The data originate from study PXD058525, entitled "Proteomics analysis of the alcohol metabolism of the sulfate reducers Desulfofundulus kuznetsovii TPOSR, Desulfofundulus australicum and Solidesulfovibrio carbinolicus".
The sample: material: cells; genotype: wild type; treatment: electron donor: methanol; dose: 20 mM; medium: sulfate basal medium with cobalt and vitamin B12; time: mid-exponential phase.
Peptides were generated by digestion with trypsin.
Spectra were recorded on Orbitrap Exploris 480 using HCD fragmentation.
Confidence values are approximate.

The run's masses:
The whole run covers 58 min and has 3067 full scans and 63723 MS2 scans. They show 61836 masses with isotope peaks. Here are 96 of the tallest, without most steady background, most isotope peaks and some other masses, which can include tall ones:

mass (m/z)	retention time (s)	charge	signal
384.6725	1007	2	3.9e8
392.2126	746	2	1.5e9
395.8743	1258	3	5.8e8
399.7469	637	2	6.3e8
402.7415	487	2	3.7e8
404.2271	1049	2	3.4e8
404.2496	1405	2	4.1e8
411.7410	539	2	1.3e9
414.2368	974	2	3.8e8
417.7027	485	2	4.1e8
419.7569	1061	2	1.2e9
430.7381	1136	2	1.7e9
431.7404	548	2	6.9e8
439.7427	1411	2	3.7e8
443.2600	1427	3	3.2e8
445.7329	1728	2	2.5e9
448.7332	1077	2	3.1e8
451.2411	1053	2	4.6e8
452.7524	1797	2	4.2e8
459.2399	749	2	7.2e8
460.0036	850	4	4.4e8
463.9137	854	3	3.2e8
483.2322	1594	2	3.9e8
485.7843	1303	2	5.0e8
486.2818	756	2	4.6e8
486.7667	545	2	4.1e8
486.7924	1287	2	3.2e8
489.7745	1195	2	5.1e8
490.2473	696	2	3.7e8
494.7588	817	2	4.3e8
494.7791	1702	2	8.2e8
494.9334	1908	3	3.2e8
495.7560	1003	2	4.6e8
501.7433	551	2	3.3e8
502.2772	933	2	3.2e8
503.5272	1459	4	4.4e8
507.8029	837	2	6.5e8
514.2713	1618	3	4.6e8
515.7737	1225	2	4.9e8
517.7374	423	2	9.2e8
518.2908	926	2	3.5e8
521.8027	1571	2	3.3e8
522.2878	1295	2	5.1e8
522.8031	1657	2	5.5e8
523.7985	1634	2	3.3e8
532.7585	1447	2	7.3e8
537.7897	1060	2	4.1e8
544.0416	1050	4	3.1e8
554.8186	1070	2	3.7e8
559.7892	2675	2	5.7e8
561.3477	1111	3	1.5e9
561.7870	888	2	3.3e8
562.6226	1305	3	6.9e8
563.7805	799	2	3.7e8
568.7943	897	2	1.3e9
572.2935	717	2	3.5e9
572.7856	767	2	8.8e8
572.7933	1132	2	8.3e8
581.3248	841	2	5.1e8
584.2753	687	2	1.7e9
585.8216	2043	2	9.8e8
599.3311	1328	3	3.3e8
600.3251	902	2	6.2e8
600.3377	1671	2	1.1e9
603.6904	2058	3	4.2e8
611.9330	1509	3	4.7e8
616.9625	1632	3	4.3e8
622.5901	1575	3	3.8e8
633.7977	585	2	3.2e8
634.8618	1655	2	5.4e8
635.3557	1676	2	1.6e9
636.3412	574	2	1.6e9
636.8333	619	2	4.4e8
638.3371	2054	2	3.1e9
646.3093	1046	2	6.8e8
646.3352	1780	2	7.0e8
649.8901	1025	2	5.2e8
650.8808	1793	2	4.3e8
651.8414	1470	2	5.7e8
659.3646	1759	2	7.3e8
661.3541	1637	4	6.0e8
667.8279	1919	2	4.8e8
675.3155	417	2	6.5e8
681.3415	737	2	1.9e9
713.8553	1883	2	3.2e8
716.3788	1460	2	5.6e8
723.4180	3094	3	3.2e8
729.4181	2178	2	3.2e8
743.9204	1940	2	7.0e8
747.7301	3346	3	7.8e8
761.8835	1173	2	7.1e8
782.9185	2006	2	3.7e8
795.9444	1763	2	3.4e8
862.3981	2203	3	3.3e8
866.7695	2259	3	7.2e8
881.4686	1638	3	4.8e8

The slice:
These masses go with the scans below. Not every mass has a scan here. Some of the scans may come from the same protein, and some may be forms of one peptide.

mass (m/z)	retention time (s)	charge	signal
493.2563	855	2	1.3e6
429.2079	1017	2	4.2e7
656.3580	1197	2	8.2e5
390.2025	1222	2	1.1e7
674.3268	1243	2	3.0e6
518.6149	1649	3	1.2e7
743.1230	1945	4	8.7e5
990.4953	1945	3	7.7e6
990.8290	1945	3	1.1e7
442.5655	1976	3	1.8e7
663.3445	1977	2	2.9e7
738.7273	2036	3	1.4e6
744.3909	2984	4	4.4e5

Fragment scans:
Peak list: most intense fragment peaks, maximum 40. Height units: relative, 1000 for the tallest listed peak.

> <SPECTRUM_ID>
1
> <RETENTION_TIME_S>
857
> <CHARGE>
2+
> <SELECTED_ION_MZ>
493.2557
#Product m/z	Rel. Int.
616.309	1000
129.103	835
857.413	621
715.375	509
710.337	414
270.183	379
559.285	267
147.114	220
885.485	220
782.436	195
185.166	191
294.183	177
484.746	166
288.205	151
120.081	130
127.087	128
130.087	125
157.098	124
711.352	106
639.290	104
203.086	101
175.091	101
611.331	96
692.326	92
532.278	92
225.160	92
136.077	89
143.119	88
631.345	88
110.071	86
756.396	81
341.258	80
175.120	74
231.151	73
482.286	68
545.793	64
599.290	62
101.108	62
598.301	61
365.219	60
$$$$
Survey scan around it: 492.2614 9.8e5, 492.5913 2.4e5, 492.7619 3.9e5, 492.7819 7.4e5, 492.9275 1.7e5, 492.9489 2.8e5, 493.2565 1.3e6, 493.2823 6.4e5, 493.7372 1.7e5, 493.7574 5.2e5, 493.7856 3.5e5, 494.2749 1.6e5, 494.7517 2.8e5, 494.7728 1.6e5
Interpreted peaks:
| m/z | ion |
|---|---|
| 147.114 | y1 |
| 294.183 | y2 |
| 710.337 | y6 |
| 857.413 | y7 |
| 692.326 | b6 |
| 129.103 | y1-18 |
| 130.087 | y1-17 |
| 101.108 | a1 |
| 484.746 | precursor-17(2+) |
| 120.081 | immonium F |
Interpretation: KFASEEFK
How sure: 99%

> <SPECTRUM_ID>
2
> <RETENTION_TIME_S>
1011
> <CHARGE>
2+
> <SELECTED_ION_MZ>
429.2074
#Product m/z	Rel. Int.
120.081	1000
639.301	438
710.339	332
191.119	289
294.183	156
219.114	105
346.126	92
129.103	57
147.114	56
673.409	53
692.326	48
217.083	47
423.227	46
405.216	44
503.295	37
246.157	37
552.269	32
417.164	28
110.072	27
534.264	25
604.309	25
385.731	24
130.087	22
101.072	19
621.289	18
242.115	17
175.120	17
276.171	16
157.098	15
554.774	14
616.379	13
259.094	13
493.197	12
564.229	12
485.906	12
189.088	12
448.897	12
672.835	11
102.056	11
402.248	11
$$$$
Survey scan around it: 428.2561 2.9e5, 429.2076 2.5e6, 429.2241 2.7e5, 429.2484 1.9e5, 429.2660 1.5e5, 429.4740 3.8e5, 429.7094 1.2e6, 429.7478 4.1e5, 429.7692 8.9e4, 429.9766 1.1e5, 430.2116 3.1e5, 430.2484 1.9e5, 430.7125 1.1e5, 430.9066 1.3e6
Against scan 1, this peptide measures about 128.10 Da lighter. The peaks in common include that scan's y1, y2 and y6. Shifted by that mass: that scan's b6 to 564.229 (b5 here).
Interpreted peaks:
| m/z | ion |
|---|---|
| 147.114 | y1 |
| 294.183 | y2 |
| 423.227 | y3 |
| 552.269 | y4 |
| 639.301 | y5 |
| 710.339 | y6 |
| 219.114 | b2 |
| 564.229 | b5 |
| 129.103 | y1-18 |
| 130.087 | y1-17 |
| 276.171 | y2-18 |
| 405.216 | y3-18 |
| 621.289 | y5-18 |
| 692.326 | y6-18 |
| 191.119 | a2 |
| 189.088 | internal SE-28 |
| 217.083 | internal SE |
| 259.094 | internal EE |
| 346.126 | internal SEE |
| 417.164 | internal ASEE |
| 493.197 | internal SEEF |
| 102.056 | immonium E |
| 120.081 | immonium F |
Interpretation: FASEEFK
How sure: 99%

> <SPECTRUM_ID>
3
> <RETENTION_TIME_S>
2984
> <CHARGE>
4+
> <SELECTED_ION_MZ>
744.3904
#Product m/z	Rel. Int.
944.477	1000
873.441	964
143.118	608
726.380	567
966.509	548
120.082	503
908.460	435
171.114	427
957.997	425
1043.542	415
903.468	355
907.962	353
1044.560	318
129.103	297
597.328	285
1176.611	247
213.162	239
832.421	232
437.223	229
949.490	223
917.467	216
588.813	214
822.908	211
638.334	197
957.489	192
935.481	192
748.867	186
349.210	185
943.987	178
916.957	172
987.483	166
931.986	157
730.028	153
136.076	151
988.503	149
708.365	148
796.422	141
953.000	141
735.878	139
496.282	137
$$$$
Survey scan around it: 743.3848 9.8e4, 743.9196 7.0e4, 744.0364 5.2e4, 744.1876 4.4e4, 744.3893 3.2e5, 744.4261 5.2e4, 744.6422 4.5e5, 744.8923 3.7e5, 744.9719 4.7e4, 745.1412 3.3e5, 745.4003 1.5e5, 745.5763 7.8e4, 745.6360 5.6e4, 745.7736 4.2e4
Interpreted peaks:
| m/z | ion |
|---|---|
| 349.210 | y3 |
| 496.282 | y4 |
| 597.328 | y5 |
| 726.380 | y6 |
| 873.441 | y7 |
| 437.223 | y7(2+) |
| 944.477 | y8 |
| 1043.542 | y9 |
| 935.481 | y26(3+) |
| 171.114 | b2 |
| 832.421 | b8 |
| 903.468 | b9 |
| 796.422 | b15(2+) |
| 916.957 | b18(2+) |
| 966.509 | b19(2+) |
| 129.103 | y1-18 |
| 708.365 | y6-18 |
| 907.962 | b18-18(2+) |
| 908.460 | b18-17(2+) |
| 957.489 | b19-18(2+) |
| 957.997 | b19-17(2+) |
| 143.118 | a2 |
| 120.082 | immonium F |
| 917.467 | b18(2+) iso1 |
Interpretation: GLAEDFKAAFEKINGPGSVVAFETFTTK
How sure: 90%

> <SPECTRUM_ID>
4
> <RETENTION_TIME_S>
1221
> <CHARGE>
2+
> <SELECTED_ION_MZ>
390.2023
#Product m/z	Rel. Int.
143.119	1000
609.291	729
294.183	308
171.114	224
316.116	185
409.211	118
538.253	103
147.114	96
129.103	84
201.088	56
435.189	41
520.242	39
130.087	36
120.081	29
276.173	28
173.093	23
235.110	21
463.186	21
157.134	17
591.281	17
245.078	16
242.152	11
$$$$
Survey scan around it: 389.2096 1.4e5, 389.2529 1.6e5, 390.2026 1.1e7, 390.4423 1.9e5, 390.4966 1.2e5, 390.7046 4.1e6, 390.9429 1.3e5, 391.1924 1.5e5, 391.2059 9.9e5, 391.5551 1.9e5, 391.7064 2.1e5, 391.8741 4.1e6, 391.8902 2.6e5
Interpreted peaks:
| m/z | ion |
|---|---|
| 147.114 | y1 |
| 294.183 | y2 |
| 409.211 | y3 |
| 538.253 | y4 |
| 609.291 | y5 |
| 171.114 | b2 |
| 242.152 | b3 |
| 129.103 | y1-18 |
| 130.087 | y1-17 |
| 276.173 | y2-18 |
| 520.242 | y4-18 |
| 591.281 | y5-18 |
| 143.119 | a2 |
| 173.093 | internal AE-28 |
| 201.088 | internal AE |
| 245.078 | internal ED |
| 316.116 | internal AED |
| 463.186 | internal AEDF |
| 120.081 | immonium F |
Interpretation: GLAEDFK
How sure: 99%

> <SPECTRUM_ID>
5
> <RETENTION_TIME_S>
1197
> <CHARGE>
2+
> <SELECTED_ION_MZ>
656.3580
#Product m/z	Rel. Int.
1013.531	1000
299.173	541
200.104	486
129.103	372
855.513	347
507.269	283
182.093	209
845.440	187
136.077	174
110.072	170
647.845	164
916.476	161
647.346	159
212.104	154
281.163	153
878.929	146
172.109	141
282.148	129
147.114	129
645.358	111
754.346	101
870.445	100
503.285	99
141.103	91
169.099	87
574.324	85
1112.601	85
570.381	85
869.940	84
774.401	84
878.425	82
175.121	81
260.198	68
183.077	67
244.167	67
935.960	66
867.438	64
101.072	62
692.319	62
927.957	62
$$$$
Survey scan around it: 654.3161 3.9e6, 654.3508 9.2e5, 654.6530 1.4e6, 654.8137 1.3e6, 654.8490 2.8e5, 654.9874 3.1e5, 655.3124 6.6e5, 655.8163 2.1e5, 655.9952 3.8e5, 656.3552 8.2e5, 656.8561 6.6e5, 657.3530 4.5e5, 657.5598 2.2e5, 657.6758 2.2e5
Interpreted peaks:
| m/z | ion |
|---|---|
| 147.114 | y1 |
| 260.198 | y2 |
| 503.285 | y4 |
| 574.324 | y5 |
| 645.358 | y6 |
| 774.401 | y7 |
| 845.440 | y8 |
| 916.476 | y9 |
| 1013.531 | y10 |
| 507.269 | y10(2+) |
| 1112.601 | y11 |
| 200.104 | b2 |
| 299.173 | b3 |
| 129.103 | y1-18 |
| 182.093 | b2-18 |
| 183.077 | b2-17 |
| 281.163 | b3-18 |
| 282.148 | b3-17 |
| 101.072 | a1 |
| 172.109 | a2 |
| 647.346 | precursor-18(2+) |
| 647.845 | precursor-17(2+) |
| 141.103 | internal PA-28 |
| 169.099 | internal PA |
Interpretation: QAVPAAEAANELK
How sure: 90%

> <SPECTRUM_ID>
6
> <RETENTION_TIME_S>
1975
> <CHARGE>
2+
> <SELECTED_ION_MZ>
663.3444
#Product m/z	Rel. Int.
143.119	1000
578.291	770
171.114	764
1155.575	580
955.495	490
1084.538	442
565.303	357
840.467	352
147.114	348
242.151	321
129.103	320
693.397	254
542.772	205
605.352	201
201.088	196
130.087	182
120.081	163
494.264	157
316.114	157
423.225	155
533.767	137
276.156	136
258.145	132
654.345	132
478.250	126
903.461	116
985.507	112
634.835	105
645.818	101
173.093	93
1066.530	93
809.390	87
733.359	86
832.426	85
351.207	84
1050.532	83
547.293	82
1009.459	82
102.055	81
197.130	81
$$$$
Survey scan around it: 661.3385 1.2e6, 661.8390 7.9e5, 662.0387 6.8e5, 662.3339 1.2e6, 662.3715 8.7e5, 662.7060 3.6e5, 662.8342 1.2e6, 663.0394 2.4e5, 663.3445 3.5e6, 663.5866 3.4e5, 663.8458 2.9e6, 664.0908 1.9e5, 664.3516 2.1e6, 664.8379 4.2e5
Relative to scan 4, this peptide measures about 546.28 Da heavier. Recurring here: scan 4's b2, b3 and y1. Moved by the same mass: that scan's y2 to 840.467 (y7 here), y3 to 955.495 (y8 here), y4 to 1084.538 (y9 here), y5 to 1155.575 (y10 here).
Interpreted peaks:
| m/z | ion |
|---|---|
| 147.114 | y1 |
| 276.156 | y2 |
| 423.225 | y3 |
| 494.264 | y4 |
| 565.303 | y5 |
| 693.397 | y6 |
| 840.467 | y7 |
| 955.495 | y8 |
| 478.250 | y8(2+) |
| 1084.538 | y9 |
| 542.772 | y9(2+) |
| 1155.575 | y10 |
| 578.291 | y10(2+) |
| 634.835 | y11(2+) |
| 171.114 | b2 |
| 242.151 | b3 |
| 832.426 | b8 |
| 903.461 | b9 |
| 1050.532 | b10 |
| 129.103 | y1-18 |
| 130.087 | y1-17 |
| 258.145 | y2-18 |
| 547.293 | y5-18 |
| 1066.530 | y9-18 |
| 533.767 | y9-18(2+) |
| 143.119 | a2 |
| 654.345 | precursor-18(2+) |
| 173.093 | internal AE-28 |
| 201.088 | internal AE |
| 316.114 | internal AED |
| 102.055 | immonium E |
| 120.081 | immonium F |
Interpretation: GLAEDFKAAFEK
How sure: 99%

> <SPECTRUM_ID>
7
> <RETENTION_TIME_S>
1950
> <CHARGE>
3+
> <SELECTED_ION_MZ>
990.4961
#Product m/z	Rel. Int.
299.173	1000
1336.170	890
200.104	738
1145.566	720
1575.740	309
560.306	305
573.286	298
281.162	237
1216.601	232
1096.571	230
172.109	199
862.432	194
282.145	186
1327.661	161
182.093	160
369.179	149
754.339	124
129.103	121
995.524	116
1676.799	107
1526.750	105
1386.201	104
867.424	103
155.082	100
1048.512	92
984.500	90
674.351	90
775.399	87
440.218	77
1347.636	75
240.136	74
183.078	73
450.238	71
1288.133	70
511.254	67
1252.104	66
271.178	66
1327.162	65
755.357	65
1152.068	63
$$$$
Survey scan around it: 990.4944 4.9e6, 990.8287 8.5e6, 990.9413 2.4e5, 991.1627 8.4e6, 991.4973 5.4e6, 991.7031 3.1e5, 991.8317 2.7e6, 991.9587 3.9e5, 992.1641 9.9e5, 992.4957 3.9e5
Interpreted peaks:
| m/z | ion |
|---|---|
| 560.306 | y5 |
| 674.351 | y6 |
| 775.399 | y7 |
| 862.432 | y8 |
| 1048.512 | y9 |
| 1145.566 | y10 |
| 573.286 | y10(2+) |
| 1216.601 | y11 |
| 1347.636 | y12 |
| 1575.740 | y14 |
| 1676.799 | y15 |
| 1152.068 | y21(2+) |
| 1252.104 | y23(2+) |
| 200.104 | b2 |
| 299.173 | b3 |
| 129.103 | y1-18 |
| 182.093 | b2-18 |
| 183.078 | b2-17 |
| 281.162 | b3-18 |
| 282.145 | b3-17 |
| 450.238 | b5-17 |
| 172.109 | a2 |
| 271.178 | a3 |
| 984.500 | precursor-18(3+) |
| 240.136 | internal PAA |
| 369.179 | internal PAAE |
| 440.218 | internal PAAEA |
| 511.254 | internal PAAEAA |
Interpretation: QAVPAAEAANELKTPMMAPWSTNPNTTK
How sure: 99%

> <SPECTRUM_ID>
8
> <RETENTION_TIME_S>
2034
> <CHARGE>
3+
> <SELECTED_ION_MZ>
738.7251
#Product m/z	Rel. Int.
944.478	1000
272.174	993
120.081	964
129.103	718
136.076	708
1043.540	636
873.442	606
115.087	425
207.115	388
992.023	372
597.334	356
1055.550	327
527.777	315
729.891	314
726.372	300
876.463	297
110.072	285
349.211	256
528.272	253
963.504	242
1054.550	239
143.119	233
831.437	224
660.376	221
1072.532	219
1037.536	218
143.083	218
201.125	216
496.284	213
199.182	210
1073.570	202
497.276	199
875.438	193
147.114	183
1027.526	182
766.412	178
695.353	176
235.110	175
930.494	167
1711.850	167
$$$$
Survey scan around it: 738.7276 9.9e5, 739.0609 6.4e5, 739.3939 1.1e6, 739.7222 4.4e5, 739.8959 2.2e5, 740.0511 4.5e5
Against scan 3, the neutral mass is about 760.38 Da lighter. Recurring here: that scan's y3, y4, y5, y6, y7, y8 and y9.
Interpreted peaks:
| m/z | ion |
|---|---|
| 147.114 | y1 |
| 349.211 | y3 |
| 496.284 | y4 |
| 597.334 | y5 |
| 726.372 | y6 |
| 873.442 | y7 |
| 944.478 | y8 |
| 1043.540 | y9 |
| 143.083 | b2 |
| 660.376 | b6 |
| 831.437 | b8 |
| 129.103 | y1-18 |
| 527.777 | b11-18(2+) |
| 115.087 | a2 |
| 120.081 | immonium F |
Interpretation: AAFEKINGPGSVVAFETFTTK
How sure: 99%

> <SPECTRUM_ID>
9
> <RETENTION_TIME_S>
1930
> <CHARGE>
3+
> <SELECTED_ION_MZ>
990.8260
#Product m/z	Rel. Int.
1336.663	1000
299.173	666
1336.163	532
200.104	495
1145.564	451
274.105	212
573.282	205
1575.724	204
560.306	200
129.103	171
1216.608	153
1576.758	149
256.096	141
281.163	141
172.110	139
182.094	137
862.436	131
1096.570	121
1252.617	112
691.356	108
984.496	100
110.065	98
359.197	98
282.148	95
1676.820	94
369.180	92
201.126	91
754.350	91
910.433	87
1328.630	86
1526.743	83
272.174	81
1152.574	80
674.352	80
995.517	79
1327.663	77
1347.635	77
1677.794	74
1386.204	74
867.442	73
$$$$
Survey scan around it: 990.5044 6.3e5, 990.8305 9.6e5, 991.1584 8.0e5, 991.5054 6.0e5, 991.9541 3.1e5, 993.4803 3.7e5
Interpreted peaks:
| m/z | ion |
|---|---|
| 560.306 | y5 |
| 674.352 | y6 |
| 862.436 | y8 |
| 1145.564 | y10 |
| 573.282 | y10(2+) |
| 1216.608 | y11 |
| 1347.635 | y12 |
| 1575.724 | y14 |
| 1676.820 | y15 |
| 1152.574 | y21(2+) |
| 1252.617 | y23(2+) |
| 1336.663 | y25(2+) |
| 1386.204 | y26(2+) |
| 200.104 | b2 |
| 299.173 | b3 |
| 129.103 | y1-18 |
| 1327.663 | y25-18(2+) |
| 182.094 | b2-18 |
| 281.163 | b3-18 |
| 282.148 | b3-17 |
| 172.110 | a2 |
| 369.180 | internal PAAE |
Interpretation: QAVPAAEAAN[Deamidated]ELKTPMMAPWSTNPNTTK
How sure: 45%
Alternative assignments: QAVPAAEAANELKTPMMAPWSTNPNTTK via the M+1 peak, 40%

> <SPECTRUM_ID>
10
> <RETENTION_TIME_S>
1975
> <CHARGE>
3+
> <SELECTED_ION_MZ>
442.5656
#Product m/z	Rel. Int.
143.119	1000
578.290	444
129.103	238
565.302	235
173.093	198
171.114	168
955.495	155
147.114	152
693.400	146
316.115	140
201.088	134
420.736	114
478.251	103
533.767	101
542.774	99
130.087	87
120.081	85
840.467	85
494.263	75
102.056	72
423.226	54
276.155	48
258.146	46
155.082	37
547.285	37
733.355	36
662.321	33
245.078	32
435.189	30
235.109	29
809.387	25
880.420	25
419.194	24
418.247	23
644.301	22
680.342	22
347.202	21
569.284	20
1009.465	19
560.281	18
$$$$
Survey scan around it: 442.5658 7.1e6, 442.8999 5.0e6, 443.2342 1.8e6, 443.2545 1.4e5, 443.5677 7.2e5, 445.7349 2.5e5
The same neutral mass as scan 6, in a different charge state and at about the same time. The peaks in common include that scan's y4, y5, y6, y7, y8, y8(2+), y9(2+) and y10(2+).
Interpreted peaks:
| m/z | ion |
|---|---|
| 147.114 | y1 |
| 276.155 | y2 |
| 423.226 | y3 |
| 494.263 | y4 |
| 565.302 | y5 |
| 693.400 | y6 |
| 347.202 | y6(2+) |
| 840.467 | y7 |
| 420.736 | y7(2+) |
| 955.495 | y8 |
| 478.251 | y8(2+) |
| 542.774 | y9(2+) |
| 578.290 | y10(2+) |
| 171.114 | b2 |
| 129.103 | y1-18 |
| 130.087 | y1-17 |
| 258.146 | y2-18 |
| 547.285 | y5-18 |
| 533.767 | y9-18(2+) |
| 569.284 | y10-18(2+) |
| 143.119 | a2 |
| 173.093 | internal AE-28 |
| 201.088 | internal AE |
| 245.078 | internal ED |
| 316.115 | internal AED |
| 418.247 | internal FKAA |
| 419.194 | internal AAFE |
| 102.056 | immonium E |
| 120.081 | immonium F |
Interpretation: GLAEDFKAAFEK
How sure: 99%

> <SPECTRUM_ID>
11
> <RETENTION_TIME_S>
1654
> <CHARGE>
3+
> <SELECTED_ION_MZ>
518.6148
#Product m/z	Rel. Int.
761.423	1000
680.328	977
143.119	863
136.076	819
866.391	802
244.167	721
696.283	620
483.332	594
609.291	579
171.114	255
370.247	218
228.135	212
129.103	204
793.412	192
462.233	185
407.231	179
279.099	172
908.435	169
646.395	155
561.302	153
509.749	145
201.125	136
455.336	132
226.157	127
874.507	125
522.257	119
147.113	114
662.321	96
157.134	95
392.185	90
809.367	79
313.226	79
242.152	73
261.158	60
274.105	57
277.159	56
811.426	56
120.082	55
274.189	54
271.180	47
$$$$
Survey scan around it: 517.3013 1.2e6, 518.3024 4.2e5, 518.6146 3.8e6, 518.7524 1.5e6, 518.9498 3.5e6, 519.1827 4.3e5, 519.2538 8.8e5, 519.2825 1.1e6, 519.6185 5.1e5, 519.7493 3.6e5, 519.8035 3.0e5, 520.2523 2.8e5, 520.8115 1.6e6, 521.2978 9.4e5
Interpreted peaks:
| m/z | ion |
|---|---|
| 147.113 | y1 |
| 244.167 | y2 |
| 407.231 | y3 |
| 522.257 | y4 |
| 609.291 | y5 |
| 680.328 | y6 |
| 793.412 | y7 |
| 908.435 | y8 |
| 271.180 | b3 |
| 370.247 | b4 |
| 483.332 | b5 |
| 646.395 | b6 |
| 761.423 | b7 |
| 874.507 | b8 |
| 129.103 | y1-18 |
| 226.157 | y2-18 |
| 662.321 | y6-18 |
| 455.336 | a5 |
| 143.119 | internal AV-28 |
| 171.114 | internal AV |
| 242.152 | internal AAV |
| 274.105 | internal ASD |
| 279.099 | internal YD |
| 392.185 | internal LYD |
| 136.076 | immonium Y |
Interpretation: KAAVLYDIASDYPK
How sure: 99%

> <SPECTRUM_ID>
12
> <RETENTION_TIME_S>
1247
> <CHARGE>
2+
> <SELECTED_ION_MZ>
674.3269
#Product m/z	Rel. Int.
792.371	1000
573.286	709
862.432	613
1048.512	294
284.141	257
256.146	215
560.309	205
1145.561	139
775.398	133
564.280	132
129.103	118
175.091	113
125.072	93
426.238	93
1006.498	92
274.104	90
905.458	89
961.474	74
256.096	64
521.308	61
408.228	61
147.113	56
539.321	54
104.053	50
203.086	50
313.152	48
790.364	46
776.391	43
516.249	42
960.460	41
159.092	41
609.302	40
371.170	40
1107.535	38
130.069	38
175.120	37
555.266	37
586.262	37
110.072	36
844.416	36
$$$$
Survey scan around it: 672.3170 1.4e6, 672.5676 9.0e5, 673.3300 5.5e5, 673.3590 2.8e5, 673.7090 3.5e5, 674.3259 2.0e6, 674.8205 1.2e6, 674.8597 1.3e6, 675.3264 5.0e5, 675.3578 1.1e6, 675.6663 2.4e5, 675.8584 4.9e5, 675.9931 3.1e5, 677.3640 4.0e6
Relative to scan 7, this peptide measures about 1621.83 Da lighter. The peaks in common include that scan's y5, y7, y8, y9, y10 and y10(2+).
Interpreted peaks:
| m/z | ion |
|---|---|
| 147.113 | y1 |
| 560.309 | y5 |
| 775.398 | y7 |
| 862.432 | y8 |
| 1048.512 | y9 |
| 1145.561 | y10 |
| 573.286 | y10(2+) |
| 203.086 | b2 |
| 129.103 | y1-18 |
| 844.416 | y8-18 |
| 516.249 | y9-17(2+) |
| 564.280 | y10-18(2+) |
| 175.091 | a2 |
| 256.146 | internal PW-28 |
| 284.141 | internal PW |
| 313.152 | internal TNP |
| 371.170 | internal PWS |
| 586.262 | internal PWSTN |
| 104.053 | immonium M |
| 159.092 | immonium W |
Interpretation: MAPWSTNPNTTK
How sure: 99%

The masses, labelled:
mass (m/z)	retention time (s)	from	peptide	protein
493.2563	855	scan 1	KFASEEFK	Branched-chain amino acid ABC transporter substrate-binding protein (A0A4P6HST2)
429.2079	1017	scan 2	FASEEFK	Branched-chain amino acid ABC transporter substrate-binding protein (A0A4P6HST2)
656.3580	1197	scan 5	QAVPAAEAANELK	Branched-chain amino acid ABC transporter substrate-binding protein (A0A4P6HST2)
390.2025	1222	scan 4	GLAEDFK	Branched-chain amino acid ABC transporter substrate-binding protein (A0A4P6HST2)
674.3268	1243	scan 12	MAPWSTNPNTTK	Branched-chain amino acid ABC transporter substrate-binding protein (A0A4P6HST2)
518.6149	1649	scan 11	KAAVLYDIASDYPK	Branched-chain amino acid ABC transporter substrate-binding protein (A0A4P6HST2)
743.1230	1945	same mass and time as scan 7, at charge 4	QAVPAAEAANELKTPMMAPWSTNPNTTK	Branched-chain amino acid ABC transporter substrate-binding protein (A0A4P6HST2)
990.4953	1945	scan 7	QAVPAAEAANELKTPMMAPWSTNPNTTK	Branched-chain amino acid ABC transporter substrate-binding protein (A0A4P6HST2)
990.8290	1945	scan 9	QAVPAAEAAN[Deamidated]ELKTPMMAPWSTNPNTTK (uncertain)	Branched-chain amino acid ABC transporter substrate-binding protein (A0A4P6HST2)
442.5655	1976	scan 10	GLAEDFKAAFEK	Branched-chain amino acid ABC transporter substrate-binding protein (A0A4P6HST2)
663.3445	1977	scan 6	GLAEDFKAAFEK	Branched-chain amino acid ABC transporter substrate-binding protein (A0A4P6HST2)
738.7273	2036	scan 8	AAFEKINGPGSVVAFETFTTK	Branched-chain amino acid ABC transporter substrate-binding protein (A0A4P6HST2)
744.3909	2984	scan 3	GLAEDFKAAFEKINGPGSVVAFETFTTK	Branched-chain amino acid ABC transporter substrate-binding protein (A0A4P6HST2)

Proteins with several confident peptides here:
- Scans 1, 2, 3, 4, 5, 6, 7, 8, 9, 10, 11 and 12: 10 peptides of Branched-chain amino acid ABC transporter substrate-binding protein (C3Y92_15025, A0A4P6HST2, Solidesulfovibrio carbinolicus). These scans cover residues 108-135, 156-163 and 166-207 of its 388 residues.